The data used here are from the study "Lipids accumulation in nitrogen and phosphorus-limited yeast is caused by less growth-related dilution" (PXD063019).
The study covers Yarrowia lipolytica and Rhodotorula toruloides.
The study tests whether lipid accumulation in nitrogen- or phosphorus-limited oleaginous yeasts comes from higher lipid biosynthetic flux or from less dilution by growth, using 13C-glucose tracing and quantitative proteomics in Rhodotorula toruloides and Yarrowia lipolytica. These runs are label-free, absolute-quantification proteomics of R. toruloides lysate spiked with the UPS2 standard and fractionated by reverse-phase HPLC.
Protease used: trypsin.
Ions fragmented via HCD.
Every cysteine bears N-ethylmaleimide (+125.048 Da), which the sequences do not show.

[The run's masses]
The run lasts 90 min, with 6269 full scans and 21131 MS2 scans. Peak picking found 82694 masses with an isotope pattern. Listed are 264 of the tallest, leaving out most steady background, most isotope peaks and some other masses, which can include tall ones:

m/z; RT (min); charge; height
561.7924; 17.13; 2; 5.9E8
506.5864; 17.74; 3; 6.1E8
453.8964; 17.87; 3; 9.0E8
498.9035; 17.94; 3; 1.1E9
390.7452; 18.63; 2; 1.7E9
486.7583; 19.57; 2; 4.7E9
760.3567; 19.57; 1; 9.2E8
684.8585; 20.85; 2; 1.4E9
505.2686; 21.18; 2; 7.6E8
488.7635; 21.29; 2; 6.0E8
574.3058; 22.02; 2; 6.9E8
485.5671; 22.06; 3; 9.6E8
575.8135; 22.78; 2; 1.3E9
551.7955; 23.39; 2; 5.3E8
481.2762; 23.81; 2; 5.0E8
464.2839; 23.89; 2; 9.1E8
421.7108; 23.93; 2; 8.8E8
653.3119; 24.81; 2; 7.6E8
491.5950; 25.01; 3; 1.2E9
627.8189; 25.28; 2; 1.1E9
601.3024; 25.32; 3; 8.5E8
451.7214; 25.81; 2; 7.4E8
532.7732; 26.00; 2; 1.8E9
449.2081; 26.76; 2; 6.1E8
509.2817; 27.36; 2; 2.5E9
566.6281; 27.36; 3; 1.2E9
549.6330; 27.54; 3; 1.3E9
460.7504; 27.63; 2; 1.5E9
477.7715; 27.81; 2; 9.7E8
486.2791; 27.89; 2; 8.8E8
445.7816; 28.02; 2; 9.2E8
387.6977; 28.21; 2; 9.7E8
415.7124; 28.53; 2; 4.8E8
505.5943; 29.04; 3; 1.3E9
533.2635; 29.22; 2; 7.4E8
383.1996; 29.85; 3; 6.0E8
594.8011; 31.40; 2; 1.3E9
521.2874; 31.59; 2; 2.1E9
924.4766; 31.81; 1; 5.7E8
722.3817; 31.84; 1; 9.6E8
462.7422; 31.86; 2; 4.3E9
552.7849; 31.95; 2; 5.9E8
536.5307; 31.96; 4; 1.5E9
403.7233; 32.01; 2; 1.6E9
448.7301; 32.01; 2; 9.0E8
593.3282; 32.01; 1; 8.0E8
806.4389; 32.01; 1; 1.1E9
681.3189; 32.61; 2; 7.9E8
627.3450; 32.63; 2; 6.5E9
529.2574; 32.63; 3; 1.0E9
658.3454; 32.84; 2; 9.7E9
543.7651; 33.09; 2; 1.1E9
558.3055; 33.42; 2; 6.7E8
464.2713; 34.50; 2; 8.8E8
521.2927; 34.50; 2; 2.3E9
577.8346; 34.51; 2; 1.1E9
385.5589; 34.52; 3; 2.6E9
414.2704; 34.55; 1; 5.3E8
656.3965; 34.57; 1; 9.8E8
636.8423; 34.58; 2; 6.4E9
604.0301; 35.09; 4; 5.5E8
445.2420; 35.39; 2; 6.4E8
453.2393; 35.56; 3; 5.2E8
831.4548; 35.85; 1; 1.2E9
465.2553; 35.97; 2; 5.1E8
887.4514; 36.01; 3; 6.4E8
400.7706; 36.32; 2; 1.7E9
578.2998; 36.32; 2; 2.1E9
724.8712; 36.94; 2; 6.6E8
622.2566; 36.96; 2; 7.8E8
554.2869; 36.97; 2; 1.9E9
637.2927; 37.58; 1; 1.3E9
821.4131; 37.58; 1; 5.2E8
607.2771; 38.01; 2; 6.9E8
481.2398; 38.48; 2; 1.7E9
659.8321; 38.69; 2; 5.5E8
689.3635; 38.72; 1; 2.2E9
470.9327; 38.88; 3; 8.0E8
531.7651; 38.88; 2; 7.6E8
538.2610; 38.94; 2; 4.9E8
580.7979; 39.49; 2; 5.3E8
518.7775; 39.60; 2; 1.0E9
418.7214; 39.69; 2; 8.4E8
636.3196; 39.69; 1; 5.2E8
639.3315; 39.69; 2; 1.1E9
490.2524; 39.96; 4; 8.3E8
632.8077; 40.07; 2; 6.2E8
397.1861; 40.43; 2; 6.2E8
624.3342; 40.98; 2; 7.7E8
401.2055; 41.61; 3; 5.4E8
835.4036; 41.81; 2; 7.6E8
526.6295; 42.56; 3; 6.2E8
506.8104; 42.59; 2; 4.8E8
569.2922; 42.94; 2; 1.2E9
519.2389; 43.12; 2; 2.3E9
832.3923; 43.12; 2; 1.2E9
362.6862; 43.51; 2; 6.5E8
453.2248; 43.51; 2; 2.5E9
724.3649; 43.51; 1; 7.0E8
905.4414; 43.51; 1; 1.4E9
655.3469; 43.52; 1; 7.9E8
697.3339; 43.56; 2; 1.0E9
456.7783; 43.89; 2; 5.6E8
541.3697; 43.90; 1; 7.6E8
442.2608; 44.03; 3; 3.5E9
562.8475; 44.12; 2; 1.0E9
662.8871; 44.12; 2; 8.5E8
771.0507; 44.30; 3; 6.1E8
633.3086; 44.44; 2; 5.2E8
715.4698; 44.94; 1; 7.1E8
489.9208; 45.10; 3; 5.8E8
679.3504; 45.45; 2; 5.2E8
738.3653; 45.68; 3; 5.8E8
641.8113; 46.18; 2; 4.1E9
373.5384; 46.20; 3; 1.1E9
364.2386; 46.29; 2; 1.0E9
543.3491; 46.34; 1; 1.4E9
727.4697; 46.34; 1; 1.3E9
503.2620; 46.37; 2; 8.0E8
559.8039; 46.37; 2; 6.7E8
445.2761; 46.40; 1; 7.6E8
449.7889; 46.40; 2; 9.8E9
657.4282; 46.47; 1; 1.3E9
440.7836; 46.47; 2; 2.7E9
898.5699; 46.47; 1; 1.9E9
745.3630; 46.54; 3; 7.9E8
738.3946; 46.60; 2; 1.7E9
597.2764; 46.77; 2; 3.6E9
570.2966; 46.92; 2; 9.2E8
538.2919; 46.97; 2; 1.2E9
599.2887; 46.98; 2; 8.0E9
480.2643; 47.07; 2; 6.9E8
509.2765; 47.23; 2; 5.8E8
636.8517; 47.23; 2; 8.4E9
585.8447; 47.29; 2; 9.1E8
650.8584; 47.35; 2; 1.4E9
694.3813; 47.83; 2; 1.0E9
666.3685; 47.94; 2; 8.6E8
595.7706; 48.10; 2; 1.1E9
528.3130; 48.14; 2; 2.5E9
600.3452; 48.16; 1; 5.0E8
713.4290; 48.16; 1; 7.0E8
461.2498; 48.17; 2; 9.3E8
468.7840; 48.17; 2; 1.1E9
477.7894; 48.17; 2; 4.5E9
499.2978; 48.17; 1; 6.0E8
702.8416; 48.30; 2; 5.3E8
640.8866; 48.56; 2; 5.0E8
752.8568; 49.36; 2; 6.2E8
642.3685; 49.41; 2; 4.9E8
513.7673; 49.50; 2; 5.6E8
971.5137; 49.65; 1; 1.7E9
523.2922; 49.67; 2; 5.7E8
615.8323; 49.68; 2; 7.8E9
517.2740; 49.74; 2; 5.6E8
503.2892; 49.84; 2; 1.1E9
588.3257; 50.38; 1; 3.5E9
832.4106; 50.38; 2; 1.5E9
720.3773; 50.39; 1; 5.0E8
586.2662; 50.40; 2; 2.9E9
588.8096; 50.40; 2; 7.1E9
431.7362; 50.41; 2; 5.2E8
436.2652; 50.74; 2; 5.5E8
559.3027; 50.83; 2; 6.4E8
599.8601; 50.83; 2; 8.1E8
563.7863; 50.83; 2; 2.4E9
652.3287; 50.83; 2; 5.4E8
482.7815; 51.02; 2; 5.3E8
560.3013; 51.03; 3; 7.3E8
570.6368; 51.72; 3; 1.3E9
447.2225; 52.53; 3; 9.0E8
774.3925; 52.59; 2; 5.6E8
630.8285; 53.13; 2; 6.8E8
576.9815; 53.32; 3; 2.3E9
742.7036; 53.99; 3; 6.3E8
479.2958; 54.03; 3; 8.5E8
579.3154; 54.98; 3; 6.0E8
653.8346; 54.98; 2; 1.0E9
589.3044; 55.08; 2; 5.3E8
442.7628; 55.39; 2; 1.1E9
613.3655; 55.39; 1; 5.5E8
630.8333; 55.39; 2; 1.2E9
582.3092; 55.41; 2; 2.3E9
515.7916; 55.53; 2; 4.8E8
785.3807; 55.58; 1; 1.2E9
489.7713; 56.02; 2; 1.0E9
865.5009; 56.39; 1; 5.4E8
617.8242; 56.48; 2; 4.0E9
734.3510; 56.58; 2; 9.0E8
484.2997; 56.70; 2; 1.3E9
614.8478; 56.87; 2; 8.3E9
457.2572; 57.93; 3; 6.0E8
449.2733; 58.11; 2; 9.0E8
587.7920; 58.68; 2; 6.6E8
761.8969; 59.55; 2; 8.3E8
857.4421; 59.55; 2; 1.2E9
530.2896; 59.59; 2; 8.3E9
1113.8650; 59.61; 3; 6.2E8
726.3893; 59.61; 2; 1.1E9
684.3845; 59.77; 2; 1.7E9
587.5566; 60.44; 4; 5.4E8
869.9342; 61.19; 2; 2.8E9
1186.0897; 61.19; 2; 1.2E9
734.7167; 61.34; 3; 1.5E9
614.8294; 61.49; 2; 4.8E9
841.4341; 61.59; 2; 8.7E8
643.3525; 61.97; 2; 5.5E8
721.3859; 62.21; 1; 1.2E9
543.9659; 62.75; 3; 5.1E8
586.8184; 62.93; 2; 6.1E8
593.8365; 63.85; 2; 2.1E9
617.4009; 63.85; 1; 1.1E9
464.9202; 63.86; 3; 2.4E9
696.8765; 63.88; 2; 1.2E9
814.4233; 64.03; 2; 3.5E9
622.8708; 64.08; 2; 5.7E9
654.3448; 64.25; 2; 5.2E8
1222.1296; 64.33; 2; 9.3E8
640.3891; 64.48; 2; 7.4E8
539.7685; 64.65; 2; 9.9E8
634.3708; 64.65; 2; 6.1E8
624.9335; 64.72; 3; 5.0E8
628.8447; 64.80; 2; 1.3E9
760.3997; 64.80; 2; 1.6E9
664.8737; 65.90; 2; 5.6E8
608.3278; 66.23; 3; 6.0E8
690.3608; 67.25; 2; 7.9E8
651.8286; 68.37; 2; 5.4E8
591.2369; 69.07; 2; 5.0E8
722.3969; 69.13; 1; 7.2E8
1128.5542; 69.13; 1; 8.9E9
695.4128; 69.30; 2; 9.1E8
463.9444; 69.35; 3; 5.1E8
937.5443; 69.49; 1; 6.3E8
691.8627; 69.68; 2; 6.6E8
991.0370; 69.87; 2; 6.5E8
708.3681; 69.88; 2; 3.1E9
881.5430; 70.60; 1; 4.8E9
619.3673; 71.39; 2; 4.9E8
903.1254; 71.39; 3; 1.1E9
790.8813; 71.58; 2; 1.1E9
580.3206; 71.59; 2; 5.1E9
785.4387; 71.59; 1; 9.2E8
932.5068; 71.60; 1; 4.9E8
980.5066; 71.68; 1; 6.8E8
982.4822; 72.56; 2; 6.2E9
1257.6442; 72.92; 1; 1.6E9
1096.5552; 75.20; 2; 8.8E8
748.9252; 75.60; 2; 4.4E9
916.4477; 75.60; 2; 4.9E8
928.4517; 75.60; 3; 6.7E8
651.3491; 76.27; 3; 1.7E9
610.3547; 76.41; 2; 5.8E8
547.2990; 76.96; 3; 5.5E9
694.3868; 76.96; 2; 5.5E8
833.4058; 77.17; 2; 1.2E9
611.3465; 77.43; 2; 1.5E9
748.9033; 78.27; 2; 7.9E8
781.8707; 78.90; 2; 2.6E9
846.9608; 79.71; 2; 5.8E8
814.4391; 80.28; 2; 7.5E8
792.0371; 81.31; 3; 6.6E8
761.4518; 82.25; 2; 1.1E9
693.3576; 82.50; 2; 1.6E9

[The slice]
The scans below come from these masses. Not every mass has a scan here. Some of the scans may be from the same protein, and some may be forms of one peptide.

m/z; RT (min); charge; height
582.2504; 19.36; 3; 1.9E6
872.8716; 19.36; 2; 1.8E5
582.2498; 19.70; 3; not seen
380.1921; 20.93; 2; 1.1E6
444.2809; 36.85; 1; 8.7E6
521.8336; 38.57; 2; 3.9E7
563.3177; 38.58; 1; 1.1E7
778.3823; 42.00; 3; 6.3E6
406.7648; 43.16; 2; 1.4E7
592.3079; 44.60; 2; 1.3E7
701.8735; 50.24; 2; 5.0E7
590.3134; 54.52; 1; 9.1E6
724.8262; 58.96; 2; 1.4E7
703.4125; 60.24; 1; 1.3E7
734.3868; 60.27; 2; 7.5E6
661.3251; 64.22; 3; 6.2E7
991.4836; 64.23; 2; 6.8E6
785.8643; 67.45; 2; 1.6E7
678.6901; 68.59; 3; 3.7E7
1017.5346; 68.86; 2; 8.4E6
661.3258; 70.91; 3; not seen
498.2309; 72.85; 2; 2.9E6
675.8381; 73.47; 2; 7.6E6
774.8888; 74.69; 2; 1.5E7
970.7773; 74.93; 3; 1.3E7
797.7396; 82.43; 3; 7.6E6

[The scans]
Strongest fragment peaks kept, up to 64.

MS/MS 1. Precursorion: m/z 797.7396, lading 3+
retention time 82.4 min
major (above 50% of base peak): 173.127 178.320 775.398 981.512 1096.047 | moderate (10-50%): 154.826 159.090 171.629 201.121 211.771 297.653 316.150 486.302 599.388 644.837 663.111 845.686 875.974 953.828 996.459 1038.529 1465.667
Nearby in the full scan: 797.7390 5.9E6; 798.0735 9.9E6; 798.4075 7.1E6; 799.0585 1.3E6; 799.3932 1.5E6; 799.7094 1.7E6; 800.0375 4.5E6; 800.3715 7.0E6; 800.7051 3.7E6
Annotation: 486.302 = y4+; 599.388 = y5+; 875.974 = y14++; 981.512 = y16++; 1038.529 = y17++; 1096.047 = y18++; 201.121 = b2+; 316.150 = b3+; 173.127 = a2+; 159.090 = immonium W
Putative IDs:
* SIDNPNSFDRVPTYWLPTIR, probability 90%

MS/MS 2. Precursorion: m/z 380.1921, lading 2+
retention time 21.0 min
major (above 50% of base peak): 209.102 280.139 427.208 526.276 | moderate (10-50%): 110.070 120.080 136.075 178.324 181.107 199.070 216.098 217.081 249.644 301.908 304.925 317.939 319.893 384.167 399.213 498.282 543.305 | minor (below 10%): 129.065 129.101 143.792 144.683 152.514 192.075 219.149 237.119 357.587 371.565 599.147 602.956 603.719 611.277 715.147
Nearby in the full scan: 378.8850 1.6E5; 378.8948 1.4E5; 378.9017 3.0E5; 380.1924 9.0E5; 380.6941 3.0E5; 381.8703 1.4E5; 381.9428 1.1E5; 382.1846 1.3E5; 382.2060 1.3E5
Annotation: 209.102 = b2+; 280.139 = b3+; 427.208 = b4+; 526.276 = b5+; 216.098 = y2-H2O+; 217.081 = y2-NH3+; 181.107 = a2+; 399.213 = a4+; 498.282 = a5+; 110.070 = immonium H; 120.080 = immonium F
Putative IDs:
* AHAFVQS, probability 80%
* something else, probability 20%

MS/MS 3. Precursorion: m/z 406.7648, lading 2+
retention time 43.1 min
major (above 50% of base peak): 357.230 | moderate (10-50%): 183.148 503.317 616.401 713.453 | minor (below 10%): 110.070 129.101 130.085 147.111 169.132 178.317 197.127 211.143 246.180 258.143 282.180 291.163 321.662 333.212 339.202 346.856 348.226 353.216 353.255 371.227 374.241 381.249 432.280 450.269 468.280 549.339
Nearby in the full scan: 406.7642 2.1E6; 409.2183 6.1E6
Annotation: 147.111 = y1+; 246.180 = y2+; 333.212 = y3+; 432.280 = y4+; 503.317 = y5+; 616.401 = y6+; 713.453 = y7+; 357.230 = y7++; 197.127 = b2+; 381.249 = b4+; 129.101 = y1-H2O+; 130.085 = y1-NH3+; 348.226 = y7-H2O++; 549.339 = b6-H2O+; 169.132 = a2+; 353.255 = a4+; 183.148 = internal PL-CO; 211.143 = internal PL; 258.143 = internal AVS; 282.180 = internal PLA; 371.227 = internal LAVS; 468.280 = internal PLAVS
Putative IDs:
* VPLAVSVK, probability 99%

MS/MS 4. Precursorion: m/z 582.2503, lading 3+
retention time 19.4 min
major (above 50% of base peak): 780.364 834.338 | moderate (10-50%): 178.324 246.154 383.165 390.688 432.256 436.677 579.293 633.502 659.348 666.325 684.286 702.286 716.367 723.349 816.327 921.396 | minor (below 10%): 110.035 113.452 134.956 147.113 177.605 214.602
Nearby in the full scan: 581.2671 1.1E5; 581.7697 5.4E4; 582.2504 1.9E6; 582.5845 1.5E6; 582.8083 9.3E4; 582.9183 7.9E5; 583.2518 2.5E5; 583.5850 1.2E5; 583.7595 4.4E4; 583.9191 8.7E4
Annotation: 246.154 = y2+; 432.256 = y4+; 579.293 = y5+; 666.325 = y6+; 723.349 = y7+; 780.364 = y8+; 390.688 = y8++; 383.165 = b4+; 834.338 = b8+; 659.348 = y7-CH4SO+; 716.367 = y8-CH4SO+; 702.286 = b7-H2O+; 816.327 = b8-H2O+
Putative IDs:
* SGHTYSSNMGGSM[+15.9949]SVAR, probability 99%

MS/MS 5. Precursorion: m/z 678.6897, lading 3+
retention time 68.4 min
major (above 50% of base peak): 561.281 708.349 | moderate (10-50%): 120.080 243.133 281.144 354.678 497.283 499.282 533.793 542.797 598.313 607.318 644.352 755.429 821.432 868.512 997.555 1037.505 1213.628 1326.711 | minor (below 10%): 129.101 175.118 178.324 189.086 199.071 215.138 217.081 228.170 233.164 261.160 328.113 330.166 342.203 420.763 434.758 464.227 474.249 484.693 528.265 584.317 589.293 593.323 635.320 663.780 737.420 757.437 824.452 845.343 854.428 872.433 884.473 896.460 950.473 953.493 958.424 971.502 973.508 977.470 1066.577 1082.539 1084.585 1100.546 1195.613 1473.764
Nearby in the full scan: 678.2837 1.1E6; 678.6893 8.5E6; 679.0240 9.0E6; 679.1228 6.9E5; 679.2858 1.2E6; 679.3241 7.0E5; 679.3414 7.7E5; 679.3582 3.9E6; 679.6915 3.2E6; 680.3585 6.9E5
Annotation: 175.118 = y1+; 464.227 = y4+; 561.281 = y5+; 281.144 = y5++; 708.349 = y6+; 354.678 = y6++; 821.432 = y7+; 950.473 = y8+; 1037.505 = y9+; 896.460 = y16++; 243.133 = b2+; 342.203 = b3+; 755.429 = b7+; 868.512 = b8+; 434.758 = b8++; 997.555 = b9+; 499.282 = b9++; 1084.585 = b10+; 542.797 = b10++; 1213.628 = b11+; 607.318 = b11++; 1326.711 = b12+; 497.283 = y5-CH4SO+; 644.352 = y6-CH4SO+; 757.437 = y7-CH4SO+; 973.508 = y9-CH4SO+; 737.420 = b7-H2O+; 1066.577 = b10-H2O+; 533.793 = b10-H2O++; 1195.613 = b11-H2O+; 598.313 = b11-H2O++; 215.138 = a2+; 189.086 = internal TS; 199.071 = internal ES-H2O; 217.081 = internal ES; 228.170 = internal VK; 233.164 = internal IF-CO; 261.160 = internal IF; 330.166 = internal SIE; 528.265 = internal PTSIE; 120.080 = immonium F
Putative IDs:
* IEVKPTSIESEIFPAM[+15.9949]AR, probability 99%

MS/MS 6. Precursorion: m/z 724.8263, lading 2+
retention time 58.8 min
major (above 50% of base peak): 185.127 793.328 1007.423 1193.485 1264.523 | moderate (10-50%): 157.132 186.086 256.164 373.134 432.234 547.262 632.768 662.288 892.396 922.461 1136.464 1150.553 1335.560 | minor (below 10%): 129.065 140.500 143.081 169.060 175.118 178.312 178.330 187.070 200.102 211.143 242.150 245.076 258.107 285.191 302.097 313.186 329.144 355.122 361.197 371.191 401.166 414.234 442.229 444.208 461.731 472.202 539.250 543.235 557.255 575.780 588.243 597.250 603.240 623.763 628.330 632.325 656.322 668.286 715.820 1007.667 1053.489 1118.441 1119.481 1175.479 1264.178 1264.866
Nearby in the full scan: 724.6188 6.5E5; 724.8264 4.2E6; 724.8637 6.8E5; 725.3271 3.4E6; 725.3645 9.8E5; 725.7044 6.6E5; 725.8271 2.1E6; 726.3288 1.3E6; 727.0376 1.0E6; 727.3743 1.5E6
Annotation: 175.118 = y1+; 361.197 = y2+; 432.234 = y3+; 547.262 = y4+; 662.288 = y5+; 793.328 = y6+; 892.396 = y7+; 1007.423 = y8+; 1136.464 = y9+; 1193.485 = y10+; 597.250 = y10++; 1264.523 = y11+; 632.768 = y11++; 1335.560 = y12+; 668.286 = y12++; 185.127 = b2+; 256.164 = b3+; 313.186 = b4+; 442.229 = b5+; 557.255 = b6+; 656.322 = b7+; 1175.479 = y10-H2O+; 588.243 = y10-H2O++; 623.763 = y11-H2O++; 539.250 = b6-H2O+; 157.132 = a2+; 285.191 = a4+; 414.234 = a5+; 628.330 = a7+; 715.820 = precursor-H2O++; 129.065 = internal AG; 143.081 = internal AA; 169.060 = internal GE-H2O; 187.070 = internal GE; 200.102 = internal AAG; 245.076 = internal ED; 258.107 = internal AGE; 302.097 = internal GED; 329.144 = internal AAGE; 373.134 = internal AGED; 401.166 = internal GEDV
Putative IDs:
* LAAGEDVMDDAWR, probability 99%

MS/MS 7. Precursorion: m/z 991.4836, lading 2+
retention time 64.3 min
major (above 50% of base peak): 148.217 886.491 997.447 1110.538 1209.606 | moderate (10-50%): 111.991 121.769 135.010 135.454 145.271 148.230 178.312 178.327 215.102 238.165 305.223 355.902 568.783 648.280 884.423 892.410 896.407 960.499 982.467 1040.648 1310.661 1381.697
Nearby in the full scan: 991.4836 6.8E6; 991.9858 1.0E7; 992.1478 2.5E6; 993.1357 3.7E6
Annotation: 896.407 = y7+; 997.447 = y8+; 1110.538 = y9+; 1209.606 = y10+; 1310.661 = y11+; 1381.697 = y12+; 884.423 = y16++; 215.102 = b2+; 982.467 = precursor-H2O++
Putative IDs:
* VDIDGTATVLTAHDCAVR, probability 90%

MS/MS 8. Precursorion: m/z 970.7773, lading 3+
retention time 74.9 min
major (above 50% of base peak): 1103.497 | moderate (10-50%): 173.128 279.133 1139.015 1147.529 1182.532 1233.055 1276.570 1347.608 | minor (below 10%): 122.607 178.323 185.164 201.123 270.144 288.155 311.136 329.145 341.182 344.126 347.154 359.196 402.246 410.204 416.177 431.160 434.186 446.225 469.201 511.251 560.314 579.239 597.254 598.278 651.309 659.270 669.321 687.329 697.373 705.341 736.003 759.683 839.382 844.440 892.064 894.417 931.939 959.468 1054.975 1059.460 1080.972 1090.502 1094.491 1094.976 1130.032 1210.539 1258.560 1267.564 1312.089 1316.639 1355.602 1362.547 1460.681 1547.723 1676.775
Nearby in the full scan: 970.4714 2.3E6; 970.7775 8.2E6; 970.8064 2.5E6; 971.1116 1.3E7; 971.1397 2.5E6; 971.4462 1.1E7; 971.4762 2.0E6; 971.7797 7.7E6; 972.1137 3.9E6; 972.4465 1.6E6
Annotation: 402.246 = y3+; 560.314 = y5+; 697.373 = y6+; 844.440 = y7+; 959.468 = y8+; 1090.502 = y9+; 1147.529 = y10+; 1276.570 = y11+; 1347.608 = y12+; 1460.681 = y13+; 1547.723 = y14+; 1676.775 = y15+; 931.939 = y17++; 201.123 = b2+; 288.155 = b3+; 359.196 = b4+; 446.225 = b5+; 705.341 = b8+; 1258.560 = y11-H2O+; 270.144 = b3-H2O+; 341.182 = b4-H2O+; 687.329 = b8-H2O+; 173.128 = a2+; 347.154 = internal SAST
Putative IDs:
* SLSASTSAP[+15.9949]CSVESLAEGMDFHGTINR as its M+2 isotope, probability 99%

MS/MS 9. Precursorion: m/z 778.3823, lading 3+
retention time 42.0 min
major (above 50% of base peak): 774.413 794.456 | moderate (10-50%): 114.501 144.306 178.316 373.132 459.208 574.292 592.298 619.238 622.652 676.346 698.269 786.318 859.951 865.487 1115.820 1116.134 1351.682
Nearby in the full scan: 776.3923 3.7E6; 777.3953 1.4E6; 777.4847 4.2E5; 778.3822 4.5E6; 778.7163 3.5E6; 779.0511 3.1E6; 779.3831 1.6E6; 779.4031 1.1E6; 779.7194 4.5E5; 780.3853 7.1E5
Annotation: 794.456 = y8+; 865.487 = y9+; 1351.682 = y15+; 676.346 = y15++; 774.413 = y17++; 859.951 = y19++; 786.318 = b7+; 373.132 = internal DEQ
Putative IDs:
* LEDEQGNPVGEGSGVAPHVVGGTK, probability 60%
* something else, probability 40%

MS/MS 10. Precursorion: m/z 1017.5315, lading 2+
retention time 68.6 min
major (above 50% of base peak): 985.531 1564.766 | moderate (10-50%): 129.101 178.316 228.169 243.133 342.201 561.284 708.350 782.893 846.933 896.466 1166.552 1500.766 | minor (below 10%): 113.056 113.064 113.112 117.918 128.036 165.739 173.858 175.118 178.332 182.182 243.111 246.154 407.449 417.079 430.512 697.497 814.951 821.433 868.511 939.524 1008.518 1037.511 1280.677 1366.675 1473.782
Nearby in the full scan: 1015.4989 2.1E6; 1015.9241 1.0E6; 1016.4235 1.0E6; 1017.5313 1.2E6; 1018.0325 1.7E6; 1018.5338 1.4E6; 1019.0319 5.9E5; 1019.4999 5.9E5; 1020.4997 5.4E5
Same neutral mass as scan 5, at another charge and at about the same time. The peaks in common include scan 5's b3+, b8+, y1+, y5+, y6+, y7+, y9+ and y16++.
Annotation: 175.118 = y1+; 246.154 = y2+; 561.284 = y5+; 708.350 = y6+; 821.433 = y7+; 1037.511 = y9+; 1166.552 = y10+; 1366.675 = y12+; 1564.766 = y14+; 782.893 = y14++; 846.933 = y15++; 896.466 = y16++; 243.133 = b2+; 342.201 = b3+; 868.511 = b8+; 1473.782 = b13+; 1500.766 = y14-CH4SO+; 985.531 = precursor-CH4SO++; 1008.518 = precursor-H2O++; 228.169 = internal VK
Putative IDs:
* IEVKPTSIESEIFPAM[+15.9949]AR, probability 99%

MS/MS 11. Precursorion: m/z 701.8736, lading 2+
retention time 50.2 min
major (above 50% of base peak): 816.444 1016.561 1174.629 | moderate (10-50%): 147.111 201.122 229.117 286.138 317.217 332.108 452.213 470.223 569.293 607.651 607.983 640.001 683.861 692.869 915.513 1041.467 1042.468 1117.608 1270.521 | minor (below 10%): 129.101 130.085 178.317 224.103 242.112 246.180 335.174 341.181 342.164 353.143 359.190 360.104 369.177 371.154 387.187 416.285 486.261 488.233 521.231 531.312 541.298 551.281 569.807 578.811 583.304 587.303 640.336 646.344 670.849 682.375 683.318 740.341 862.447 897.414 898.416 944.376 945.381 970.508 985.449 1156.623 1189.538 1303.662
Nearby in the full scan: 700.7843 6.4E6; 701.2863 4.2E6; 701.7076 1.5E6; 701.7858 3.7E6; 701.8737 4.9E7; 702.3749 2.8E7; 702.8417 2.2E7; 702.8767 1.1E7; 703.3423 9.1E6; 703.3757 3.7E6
Annotation: 147.111 = y1+; 246.180 = y2+; 317.217 = y3+; 416.285 = y4+; 531.312 = y5+; 646.344 = y6+; 816.444 = y8+; 915.513 = y9+; 1016.561 = y10+; 1117.608 = y11+; 1174.629 = y12+; 1303.662 = y13+; 229.117 = b2+; 286.138 = b3+; 387.187 = b4+; 488.233 = b5+; 587.303 = b6+; 129.101 = y1-H2O+; 130.085 = y1-NH3+; 1156.623 = y12-H2O+; 578.811 = y12-H2O++; 369.177 = b4-H2O+; 470.223 = b5-H2O+; 569.293 = b6-H2O+; 682.375 = b7-H2O+; 201.122 = a2+; 359.190 = a4+; 692.869 = precursor-H2O++
Putative IDs:
* VEGTTVLGDDVAVK, probability 99%

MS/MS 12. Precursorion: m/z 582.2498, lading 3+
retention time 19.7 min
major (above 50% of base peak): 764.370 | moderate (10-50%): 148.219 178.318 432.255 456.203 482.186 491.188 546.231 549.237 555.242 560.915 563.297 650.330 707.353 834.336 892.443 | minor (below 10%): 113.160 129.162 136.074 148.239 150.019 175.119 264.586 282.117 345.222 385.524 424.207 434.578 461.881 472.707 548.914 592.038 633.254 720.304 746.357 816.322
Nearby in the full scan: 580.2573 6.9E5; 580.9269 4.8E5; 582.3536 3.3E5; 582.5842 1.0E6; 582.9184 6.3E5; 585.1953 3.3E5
Annotation: 175.119 = y1+; 345.222 = y3+; 432.255 = y4+; 563.297 = y5+; 650.330 = y6+; 707.353 = y7+; 764.370 = y8+; 456.203 = y9++; 282.117 = b3+; 546.231 = b5+; 633.254 = b6+; 720.304 = b7+; 834.336 = b8+; 491.188 = b9++; 746.357 = y8-H2O+; 424.207 = y9-CH4SO++; 816.322 = b8-H2O+; 482.186 = b9-H2O++; 560.915 = precursor-CH4SO+++; 136.074 = immonium Y
Putative IDs:
* SGHTYSSNM[+15.9949]GGSMSVAR, probability 99%

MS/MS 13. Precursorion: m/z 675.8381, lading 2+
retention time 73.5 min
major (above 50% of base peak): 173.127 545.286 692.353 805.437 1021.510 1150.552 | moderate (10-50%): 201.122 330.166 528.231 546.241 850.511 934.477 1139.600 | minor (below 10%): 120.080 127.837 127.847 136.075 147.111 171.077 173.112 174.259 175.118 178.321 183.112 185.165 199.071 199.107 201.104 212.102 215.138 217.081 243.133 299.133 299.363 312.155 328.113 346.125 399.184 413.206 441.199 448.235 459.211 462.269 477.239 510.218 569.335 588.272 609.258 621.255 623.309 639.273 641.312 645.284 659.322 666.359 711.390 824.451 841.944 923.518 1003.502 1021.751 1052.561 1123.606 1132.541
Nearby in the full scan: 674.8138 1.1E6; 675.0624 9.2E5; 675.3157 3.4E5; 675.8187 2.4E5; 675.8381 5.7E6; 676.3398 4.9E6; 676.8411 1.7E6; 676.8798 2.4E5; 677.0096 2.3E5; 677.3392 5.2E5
Annotation: 175.118 = y1+; 448.235 = y4+; 545.286 = y5+; 692.353 = y6+; 805.437 = y7+; 934.477 = y8+; 1021.510 = y9+; 1150.552 = y10+; 201.122 = b2+; 330.166 = b3+; 546.241 = b5+; 659.322 = b6+; 1003.502 = y9-H2O+; 1132.541 = y10-H2O+; 183.112 = b2-H2O+; 312.155 = b3-H2O+; 399.184 = b4-H2O+; 528.231 = b5-H2O+; 641.312 = b6-H2O+; 173.127 = a2+; 199.071 = internal ES-H2O; 215.138 = internal IE-CO; 217.081 = internal ES; 243.133 = internal IE; 328.113 = internal ESE-H2O; 346.125 = internal ESE; 120.080 = immonium F
Putative IDs:
* SIESEIFPAMAR, probability 99%

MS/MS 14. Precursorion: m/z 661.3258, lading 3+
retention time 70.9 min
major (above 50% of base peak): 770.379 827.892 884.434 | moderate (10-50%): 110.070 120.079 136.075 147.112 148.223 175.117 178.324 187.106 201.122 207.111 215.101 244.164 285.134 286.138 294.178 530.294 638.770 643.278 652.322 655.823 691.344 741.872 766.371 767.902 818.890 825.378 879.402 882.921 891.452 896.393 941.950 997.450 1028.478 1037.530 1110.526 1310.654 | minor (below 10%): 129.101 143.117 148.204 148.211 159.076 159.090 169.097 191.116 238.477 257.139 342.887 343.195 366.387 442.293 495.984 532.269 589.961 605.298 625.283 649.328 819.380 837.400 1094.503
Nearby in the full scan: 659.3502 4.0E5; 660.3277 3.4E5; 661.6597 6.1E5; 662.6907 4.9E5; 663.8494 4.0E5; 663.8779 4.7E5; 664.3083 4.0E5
Same neutral mass as scan 7, in a different charge state, but 7 min later. The peaks in common include that scan's b2+, y7+, y8+, y9+, y11+ and y16++.
Annotation: 175.117 = y1+; 825.378 = y6+; 896.393 = y7+; 997.450 = y8+; 1110.526 = y9+; 605.298 = y10++; 1310.654 = y11+; 655.823 = y11++; 691.344 = y12++; 741.872 = y13++; 770.379 = y14++; 827.892 = y15++; 884.434 = y16++; 589.961 = y16+++; 941.950 = y17++; 215.101 = b2+; 819.380 = b15++; 818.890 = y15-H2O++; 187.106 = a2+; 159.076 = internal GT; 201.122 = internal TV; 286.138 = internal IDG; 110.070 = immonium H
Putative IDs:
* VDIDGTATVLTAHDCAVR, probability 99%

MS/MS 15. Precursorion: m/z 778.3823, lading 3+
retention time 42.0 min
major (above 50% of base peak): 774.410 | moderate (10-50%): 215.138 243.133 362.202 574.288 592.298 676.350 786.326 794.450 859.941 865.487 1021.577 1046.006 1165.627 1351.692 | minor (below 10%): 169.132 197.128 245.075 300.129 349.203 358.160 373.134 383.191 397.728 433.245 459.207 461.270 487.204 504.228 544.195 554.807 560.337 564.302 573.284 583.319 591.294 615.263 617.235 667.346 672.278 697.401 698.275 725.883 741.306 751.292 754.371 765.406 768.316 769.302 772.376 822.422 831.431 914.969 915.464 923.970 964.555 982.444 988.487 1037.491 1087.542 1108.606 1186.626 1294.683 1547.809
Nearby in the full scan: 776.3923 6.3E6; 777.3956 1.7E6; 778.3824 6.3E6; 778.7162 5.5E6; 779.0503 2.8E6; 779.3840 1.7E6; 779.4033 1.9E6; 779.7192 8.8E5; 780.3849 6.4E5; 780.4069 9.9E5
Annotation: 362.202 = y4+; 461.270 = y5+; 560.337 = y6+; 697.401 = y7+; 349.203 = y7++; 794.450 = y8+; 397.728 = y8++; 865.487 = y9+; 433.245 = y9++; 964.555 = y10+; 1021.577 = y11+; 1108.606 = y12+; 554.807 = y12++; 1165.627 = y13+; 583.319 = y13++; 1351.692 = y15+; 676.350 = y15++; 725.883 = y16++; 1547.809 = y17+; 774.410 = y17++; 831.431 = y18++; 859.941 = y19++; 923.970 = y20++; 988.487 = y21++; 1046.006 = y22++; 243.133 = b2+; 358.160 = b3+; 487.204 = b4+; 615.263 = b5+; 672.278 = b6+; 786.326 = b7+; 982.444 = b9+; 667.346 = y15-H2O++; 765.406 = y17-H2O++; 822.422 = y18-H2O++; 914.969 = y20-H2O++; 915.464 = y20-NH3++; 1037.491 = y22-NH3++; 768.316 = b7-H2O+; 769.302 = b7-NH3+; 215.138 = a2+; 459.207 = a4+; 772.376 = precursor-H2O+++; 169.132 = internal PV-CO; 197.128 = internal PV; 245.075 = internal ED; 300.129 = internal QGN; 373.134 = internal DEQ; 383.191 = internal PVGE
Putative IDs:
* LEDEQGNPVGEGSGVAPHVVGGTK, probability 99%

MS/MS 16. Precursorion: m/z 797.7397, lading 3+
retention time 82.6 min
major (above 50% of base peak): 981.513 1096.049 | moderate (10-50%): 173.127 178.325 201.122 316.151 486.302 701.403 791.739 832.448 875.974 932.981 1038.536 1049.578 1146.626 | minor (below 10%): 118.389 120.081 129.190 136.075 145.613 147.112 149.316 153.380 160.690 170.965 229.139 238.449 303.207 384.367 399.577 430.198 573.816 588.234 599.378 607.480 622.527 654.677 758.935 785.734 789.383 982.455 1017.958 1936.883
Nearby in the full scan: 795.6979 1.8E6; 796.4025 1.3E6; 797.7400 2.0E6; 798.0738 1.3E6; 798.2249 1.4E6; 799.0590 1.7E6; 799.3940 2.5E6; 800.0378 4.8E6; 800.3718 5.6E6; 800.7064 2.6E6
The same precursor as scan 1 and at about the same time. Shared peaks include scan 1's b2+, b3+, y4+, y5+, y14++, y16++, y17++ and y18++.
Annotation: 486.302 = y4+; 599.378 = y5+; 1049.578 = y8+; 1146.626 = y9+; 573.816 = y9++; 701.403 = y11++; 832.448 = y13++; 875.974 = y14++; 932.981 = y15++; 981.513 = y16++; 1038.536 = y17++; 1096.049 = y18++; 201.122 = b2+; 316.151 = b3+; 430.198 = b4+; 173.127 = a2+; 791.739 = precursor-H2O+++; 120.081 = immonium F; 136.075 = immonium Y
Putative IDs:
* SIDNPNSFDRVPTYWLPTIR, probability 99%

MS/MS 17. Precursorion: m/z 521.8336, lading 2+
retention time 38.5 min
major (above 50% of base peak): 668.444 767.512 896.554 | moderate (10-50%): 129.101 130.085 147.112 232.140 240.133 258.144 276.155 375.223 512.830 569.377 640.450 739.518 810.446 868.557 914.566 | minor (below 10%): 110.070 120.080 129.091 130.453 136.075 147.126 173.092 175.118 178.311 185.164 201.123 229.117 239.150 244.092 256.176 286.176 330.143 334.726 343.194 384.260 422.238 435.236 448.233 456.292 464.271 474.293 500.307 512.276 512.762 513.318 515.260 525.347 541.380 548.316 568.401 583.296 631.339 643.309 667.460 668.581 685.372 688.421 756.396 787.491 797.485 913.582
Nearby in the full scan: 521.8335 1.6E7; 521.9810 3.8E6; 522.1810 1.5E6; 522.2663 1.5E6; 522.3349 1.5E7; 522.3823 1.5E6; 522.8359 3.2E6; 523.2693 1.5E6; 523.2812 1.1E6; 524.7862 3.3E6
Annotation: 147.112 = y1+; 276.155 = y2+; 375.223 = y3+; 474.293 = y4+; 688.421 = y6+; 787.491 = y7+; 256.176 = b2+; 456.292 = b4+; 569.377 = b5+; 668.444 = b6+; 334.726 = b6++; 767.512 = b7+; 384.260 = b7++; 896.554 = b8+; 129.101 = y1-H2O+; 130.085 = y1-NH3+; 258.144 = y2-H2O+; 239.150 = b2-NH3+; 541.380 = a5+; 640.450 = a6+; 739.518 = a7+; 868.557 = a8+; 512.830 = precursor-H2O++; 513.318 = precursor-NH3++; 201.123 = internal VT; 229.117 = internal VE
Putative IDs:
* VRVTIVVEK, probability 99%

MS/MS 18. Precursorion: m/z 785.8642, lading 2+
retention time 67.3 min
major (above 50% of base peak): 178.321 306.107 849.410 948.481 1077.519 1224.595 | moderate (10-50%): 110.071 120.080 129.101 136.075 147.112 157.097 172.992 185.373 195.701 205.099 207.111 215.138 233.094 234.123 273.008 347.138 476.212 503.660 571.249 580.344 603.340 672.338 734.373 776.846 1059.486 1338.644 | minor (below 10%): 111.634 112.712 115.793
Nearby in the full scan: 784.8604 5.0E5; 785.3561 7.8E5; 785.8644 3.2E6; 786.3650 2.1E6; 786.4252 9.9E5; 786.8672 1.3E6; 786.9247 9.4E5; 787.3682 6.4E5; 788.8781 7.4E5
Annotation: 147.112 = y1+; 603.340 = y6+; 734.373 = y7+; 849.410 = y8+; 948.481 = y9+; 1077.519 = y10+; 1224.595 = y11+; 1338.644 = y12+; 233.094 = b2+; 347.138 = b3+; 129.101 = y1-H2O+; 205.099 = a2+; 776.846 = precursor-H2O++; 120.080 = immonium F
Putative IDs:
* TMNFEVDMSNAIAK, probability 99%

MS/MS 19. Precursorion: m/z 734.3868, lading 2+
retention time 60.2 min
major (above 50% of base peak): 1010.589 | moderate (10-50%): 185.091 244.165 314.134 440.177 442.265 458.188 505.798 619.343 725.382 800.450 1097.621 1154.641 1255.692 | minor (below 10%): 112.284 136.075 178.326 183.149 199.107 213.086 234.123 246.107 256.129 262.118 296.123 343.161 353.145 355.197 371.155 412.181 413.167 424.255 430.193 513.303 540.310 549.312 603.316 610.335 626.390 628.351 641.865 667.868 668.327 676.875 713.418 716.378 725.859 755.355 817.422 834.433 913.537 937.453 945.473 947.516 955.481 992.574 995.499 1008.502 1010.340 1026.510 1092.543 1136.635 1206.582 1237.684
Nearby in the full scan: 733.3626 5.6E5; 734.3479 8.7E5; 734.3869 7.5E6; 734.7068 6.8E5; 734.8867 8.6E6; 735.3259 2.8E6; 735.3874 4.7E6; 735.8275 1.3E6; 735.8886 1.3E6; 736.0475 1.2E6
Annotation: 244.165 = y2+; 442.265 = y4+; 513.303 = y5+; 626.390 = y6+; 713.418 = y7+; 800.450 = y8+; 913.537 = y9+; 1010.589 = y10+; 505.798 = y10++; 1097.621 = y11+; 549.312 = y11++; 1154.641 = y12+; 1255.692 = y13+; 628.351 = y13++; 676.875 = y14++; 213.086 = b2+; 314.134 = b3+; 371.155 = b4+; 458.188 = b5+; 668.327 = b7+; 755.355 = b8+; 955.481 = b10+; 1026.510 = b11+; 424.255 = y4-H2O+; 992.574 = y10-H2O+; 540.310 = y11-H2O++; 1136.635 = y12-H2O+; 1237.684 = y13-H2O+; 619.343 = y13-H2O++; 667.868 = y14-H2O++; 296.123 = b3-H2O+; 353.145 = b4-H2O+; 440.177 = b5-H2O+; 937.453 = b10-H2O+; 1008.502 = b11-H2O+; 185.091 = a2+; 343.161 = a4+; 430.193 = a5+; 725.382 = precursor-H2O++; 199.107 = internal PT; 246.107 = internal TGS; 256.129 = internal PTG; 355.197 = internal GSPL
Putative IDs:
* DPTGSPLSSLAPTPK, probability 99%

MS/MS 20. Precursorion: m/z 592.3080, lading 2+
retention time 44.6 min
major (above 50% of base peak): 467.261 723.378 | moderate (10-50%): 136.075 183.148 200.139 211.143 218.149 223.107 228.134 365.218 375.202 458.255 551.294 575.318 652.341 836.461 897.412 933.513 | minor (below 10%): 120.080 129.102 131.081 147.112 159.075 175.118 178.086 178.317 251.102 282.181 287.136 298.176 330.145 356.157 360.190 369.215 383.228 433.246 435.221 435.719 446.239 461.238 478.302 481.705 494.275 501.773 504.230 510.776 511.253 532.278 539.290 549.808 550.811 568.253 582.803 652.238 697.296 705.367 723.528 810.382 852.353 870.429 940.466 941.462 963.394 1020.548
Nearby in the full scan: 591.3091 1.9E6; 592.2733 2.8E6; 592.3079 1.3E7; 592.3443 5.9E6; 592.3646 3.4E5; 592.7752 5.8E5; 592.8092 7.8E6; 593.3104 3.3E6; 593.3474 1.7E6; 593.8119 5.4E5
Annotation: 175.118 = y1+; 494.275 = y4+; 551.294 = y5+; 652.341 = y6+; 723.378 = y7+; 836.461 = y8+; 933.513 = y9+; 467.261 = y9++; 1020.548 = y10+; 510.776 = y10++; 251.102 = b2+; 461.238 = b4+; 532.278 = b5+; 705.367 = y7-H2O+; 458.255 = y9-H2O++; 501.773 = y10-H2O++; 330.145 = b3-H2O+; 223.107 = a2+; 433.246 = a4+; 131.081 = internal TG-CO; 159.075 = internal TG; 183.148 = internal PL-CO; 211.143 = internal PL; 282.181 = internal PLA; 287.136 = internal ATGG; 298.176 = internal SPL; 369.215 = internal SPLA; 383.228 = internal PLAT; 136.075 = immonium Y
Putative IDs:
* YSPLATGGYVR, probability 99%

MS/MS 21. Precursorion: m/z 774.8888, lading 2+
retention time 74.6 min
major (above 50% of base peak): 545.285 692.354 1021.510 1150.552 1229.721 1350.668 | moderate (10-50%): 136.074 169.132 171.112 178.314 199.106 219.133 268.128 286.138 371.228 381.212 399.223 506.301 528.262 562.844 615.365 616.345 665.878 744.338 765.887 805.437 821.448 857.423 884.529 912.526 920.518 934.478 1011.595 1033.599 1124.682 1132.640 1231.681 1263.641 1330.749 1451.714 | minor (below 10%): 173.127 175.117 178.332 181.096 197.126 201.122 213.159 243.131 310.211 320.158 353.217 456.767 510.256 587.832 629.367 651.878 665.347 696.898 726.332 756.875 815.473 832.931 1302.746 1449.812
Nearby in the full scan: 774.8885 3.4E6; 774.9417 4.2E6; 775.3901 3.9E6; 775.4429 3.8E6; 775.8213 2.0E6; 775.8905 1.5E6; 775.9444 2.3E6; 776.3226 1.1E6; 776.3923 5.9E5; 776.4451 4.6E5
Relative to scan 13, this peptide measures about 198.10 Da heavier. Recurring here: that scan's y1+, y5+, y6+, y7+, y8+, y9+ and y10+. Shifted by that mass: scan 13's b2+ to 399.223 (b4+ here), b3+ to 528.262 (b5+ here), b5+ to 744.338 (b7+ here), b6+ to 857.423 (b8+ here).
Annotation: 175.117 = y1+; 545.285 = y5+; 692.354 = y6+; 805.437 = y7+; 934.478 = y8+; 1021.510 = y9+; 1150.552 = y10+; 1263.641 = y11+; 1350.668 = y12+; 1451.714 = y13+; 199.106 = b2+; 286.138 = b3+; 399.223 = b4+; 528.262 = b5+; 744.338 = b7+; 857.423 = b8+; 181.096 = b2-H2O+; 268.128 = b3-H2O+; 381.212 = b4-H2O+; 510.256 = b5-H2O+; 726.332 = b7-H2O+; 171.112 = a2+; 371.228 = a4+; 765.887 = precursor-H2O++; 173.127 = internal SI-CO; 201.122 = internal SI; 243.131 = internal IE
Putative IDs:
* PTSIESEIFPAMAR, probability 99%

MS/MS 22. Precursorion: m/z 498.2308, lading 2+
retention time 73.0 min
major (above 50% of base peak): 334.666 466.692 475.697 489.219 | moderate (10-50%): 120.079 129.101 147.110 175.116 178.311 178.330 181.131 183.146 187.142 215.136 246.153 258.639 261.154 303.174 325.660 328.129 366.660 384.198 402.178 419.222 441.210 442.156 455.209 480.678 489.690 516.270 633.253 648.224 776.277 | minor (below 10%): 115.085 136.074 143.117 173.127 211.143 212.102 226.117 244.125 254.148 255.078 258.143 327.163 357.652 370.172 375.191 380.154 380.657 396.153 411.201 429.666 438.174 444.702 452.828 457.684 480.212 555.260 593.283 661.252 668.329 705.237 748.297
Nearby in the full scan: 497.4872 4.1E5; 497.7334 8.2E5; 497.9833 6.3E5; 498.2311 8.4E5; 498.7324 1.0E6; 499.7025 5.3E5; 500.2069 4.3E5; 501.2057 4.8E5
Annotation: 175.116 = y1+; 246.153 = y2+; 303.174 = y3+; 442.156 = y4+; 668.329 = y6+; 334.666 = y6++; 384.198 = y7++; 328.129 = b2+; 441.210 = b3+; 325.660 = y6-H2O++; 375.191 = y7-H2O++; 489.219 = precursor-H2O++
Putative IDs:
* CVLLDGAR with an aluminium ion in place of three protons (+23.958 Da); the site is not settled, probability 90%

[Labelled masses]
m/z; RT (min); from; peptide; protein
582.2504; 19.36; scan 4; SGHTYSSNMGGSM[+15.9949]SVAR; Kinetochore protein NDC80 (A0A0K3CC27)
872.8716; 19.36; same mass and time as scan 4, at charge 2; SGHTYSSNMGGSM[+15.9949]SVAR; Kinetochore protein NDC80 (A0A0K3CC27)
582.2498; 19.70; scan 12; SGHTYSSNM[+15.9949]GGSMSVAR; Kinetochore protein NDC80 (A0A0K3CC27)
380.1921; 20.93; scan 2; AHAFVQS (uncertain); mannose-1-phosphate guanylyltransferase (A0A061AYE4), if the peptide is right
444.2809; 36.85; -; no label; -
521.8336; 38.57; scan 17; VRVTIVVEK; Hsp70 protein-domain containing protein (A0A0K3CBG2)
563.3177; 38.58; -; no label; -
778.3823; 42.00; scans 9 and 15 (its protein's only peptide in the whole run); LEDEQGNPVGEGSGVAPHVVGGTK; Protein phosphatase 2C-domain containing protein (A0A2T0A1J1) (rests on one peptide)
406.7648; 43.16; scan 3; VPLAVSVK; Mitochondrial Rho GTPase 1 (A0A511KNR1)
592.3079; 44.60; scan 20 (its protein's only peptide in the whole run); YSPLATGGYVR; Glutamyl-tRNA(Gln) amidotransferase subunit B, mitochondrial (A0A061B9A5) (rests on one peptide)
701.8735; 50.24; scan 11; VEGTTVLGDDVAVK; mannose-1-phosphate guanylyltransferase (A0A061AYE4)
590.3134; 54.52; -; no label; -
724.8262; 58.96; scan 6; LAAGEDVMDDAWR; Kinetochore protein NDC80 (A0A0K3CC27)
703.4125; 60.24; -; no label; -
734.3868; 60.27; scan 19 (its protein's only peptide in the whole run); DPTGSPLSSLAPTPK; Uncharacterized protein (A0A2T0ADR8) (rests on one peptide)
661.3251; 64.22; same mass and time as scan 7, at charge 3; VDIDGTATVLTAHDCAVR; Hsp70 protein-domain containing protein (A0A0K3CBG2)
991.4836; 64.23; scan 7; VDIDGTATVLTAHDCAVR; Hsp70 protein-domain containing protein (A0A0K3CBG2)
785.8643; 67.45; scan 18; TMNFEVDMSNAIAK; Kinetochore protein NDC80 (A0A0K3CC27)
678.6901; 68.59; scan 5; IEVKPTSIESEIFPAM[+15.9949]AR; mannose-1-phosphate guanylyltransferase (A0A061AYE4)
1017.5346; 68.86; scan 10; IEVKPTSIESEIFPAM[+15.9949]AR; mannose-1-phosphate guanylyltransferase (A0A061AYE4)
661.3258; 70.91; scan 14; VDIDGTATVLTAHDCAVR; Hsp70 protein-domain containing protein (A0A0K3CBG2)
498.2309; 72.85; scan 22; CVLLDGAR with an aluminium ion in place of three protons (+23.958 Da); the site is not settled; mannose-1-phosphate guanylyltransferase (A0A061AYE4)
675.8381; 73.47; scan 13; SIESEIFPAMAR; mannose-1-phosphate guanylyltransferase (A0A061AYE4)
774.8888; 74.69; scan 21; PTSIESEIFPAMAR; mannose-1-phosphate guanylyltransferase (A0A061AYE4)
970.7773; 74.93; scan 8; SLSASTSAP[+15.9949]CSVESLAEGMDFHGTINR as its M+2 isotope; Hsp70 protein-domain containing protein (A0A0K3CBG2)
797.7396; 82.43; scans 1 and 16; SIDNPNSFDRVPTYWLPTIR; Mitochondrial Rho GTPase 1 (A0A511KNR1)

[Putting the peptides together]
- Scans 1, 3 and 16: 2 peptides of Mitochondrial Rho GTPase 1 (Rt10032_c13g5181, A0A511KNR1). These scans cover residues 84-103 and 659-666 of its 1266 residues.
- Scans 4, 6, 12 and 18: 3 peptides of Kinetochore protein NDC80 (FGENESH: predicted gene_3.484, A0A0K3CC27). These scans cover residues 110-126, 327-339 and 515-528 of its 739 residues.
- Scans 5, 10, 11, 13, 21 and 22: 5 peptides of mannose-1-phosphate guanylyltransferase (FGENESH: predicted gene_6.417, A0A061AYE4). These scans cover residues 190-207, 297-304 and 328-341 of its 368 residues. Scan 2 may belong here too.
- Scans 7, 8, 14 and 17: 3 peptides of Hsp70 protein-domain containing protein (FGENESH: predicted gene_3.284, A0A0K3CBG2). These scans cover residues 146-163, 322-348 and 597-605 of its 627 residues.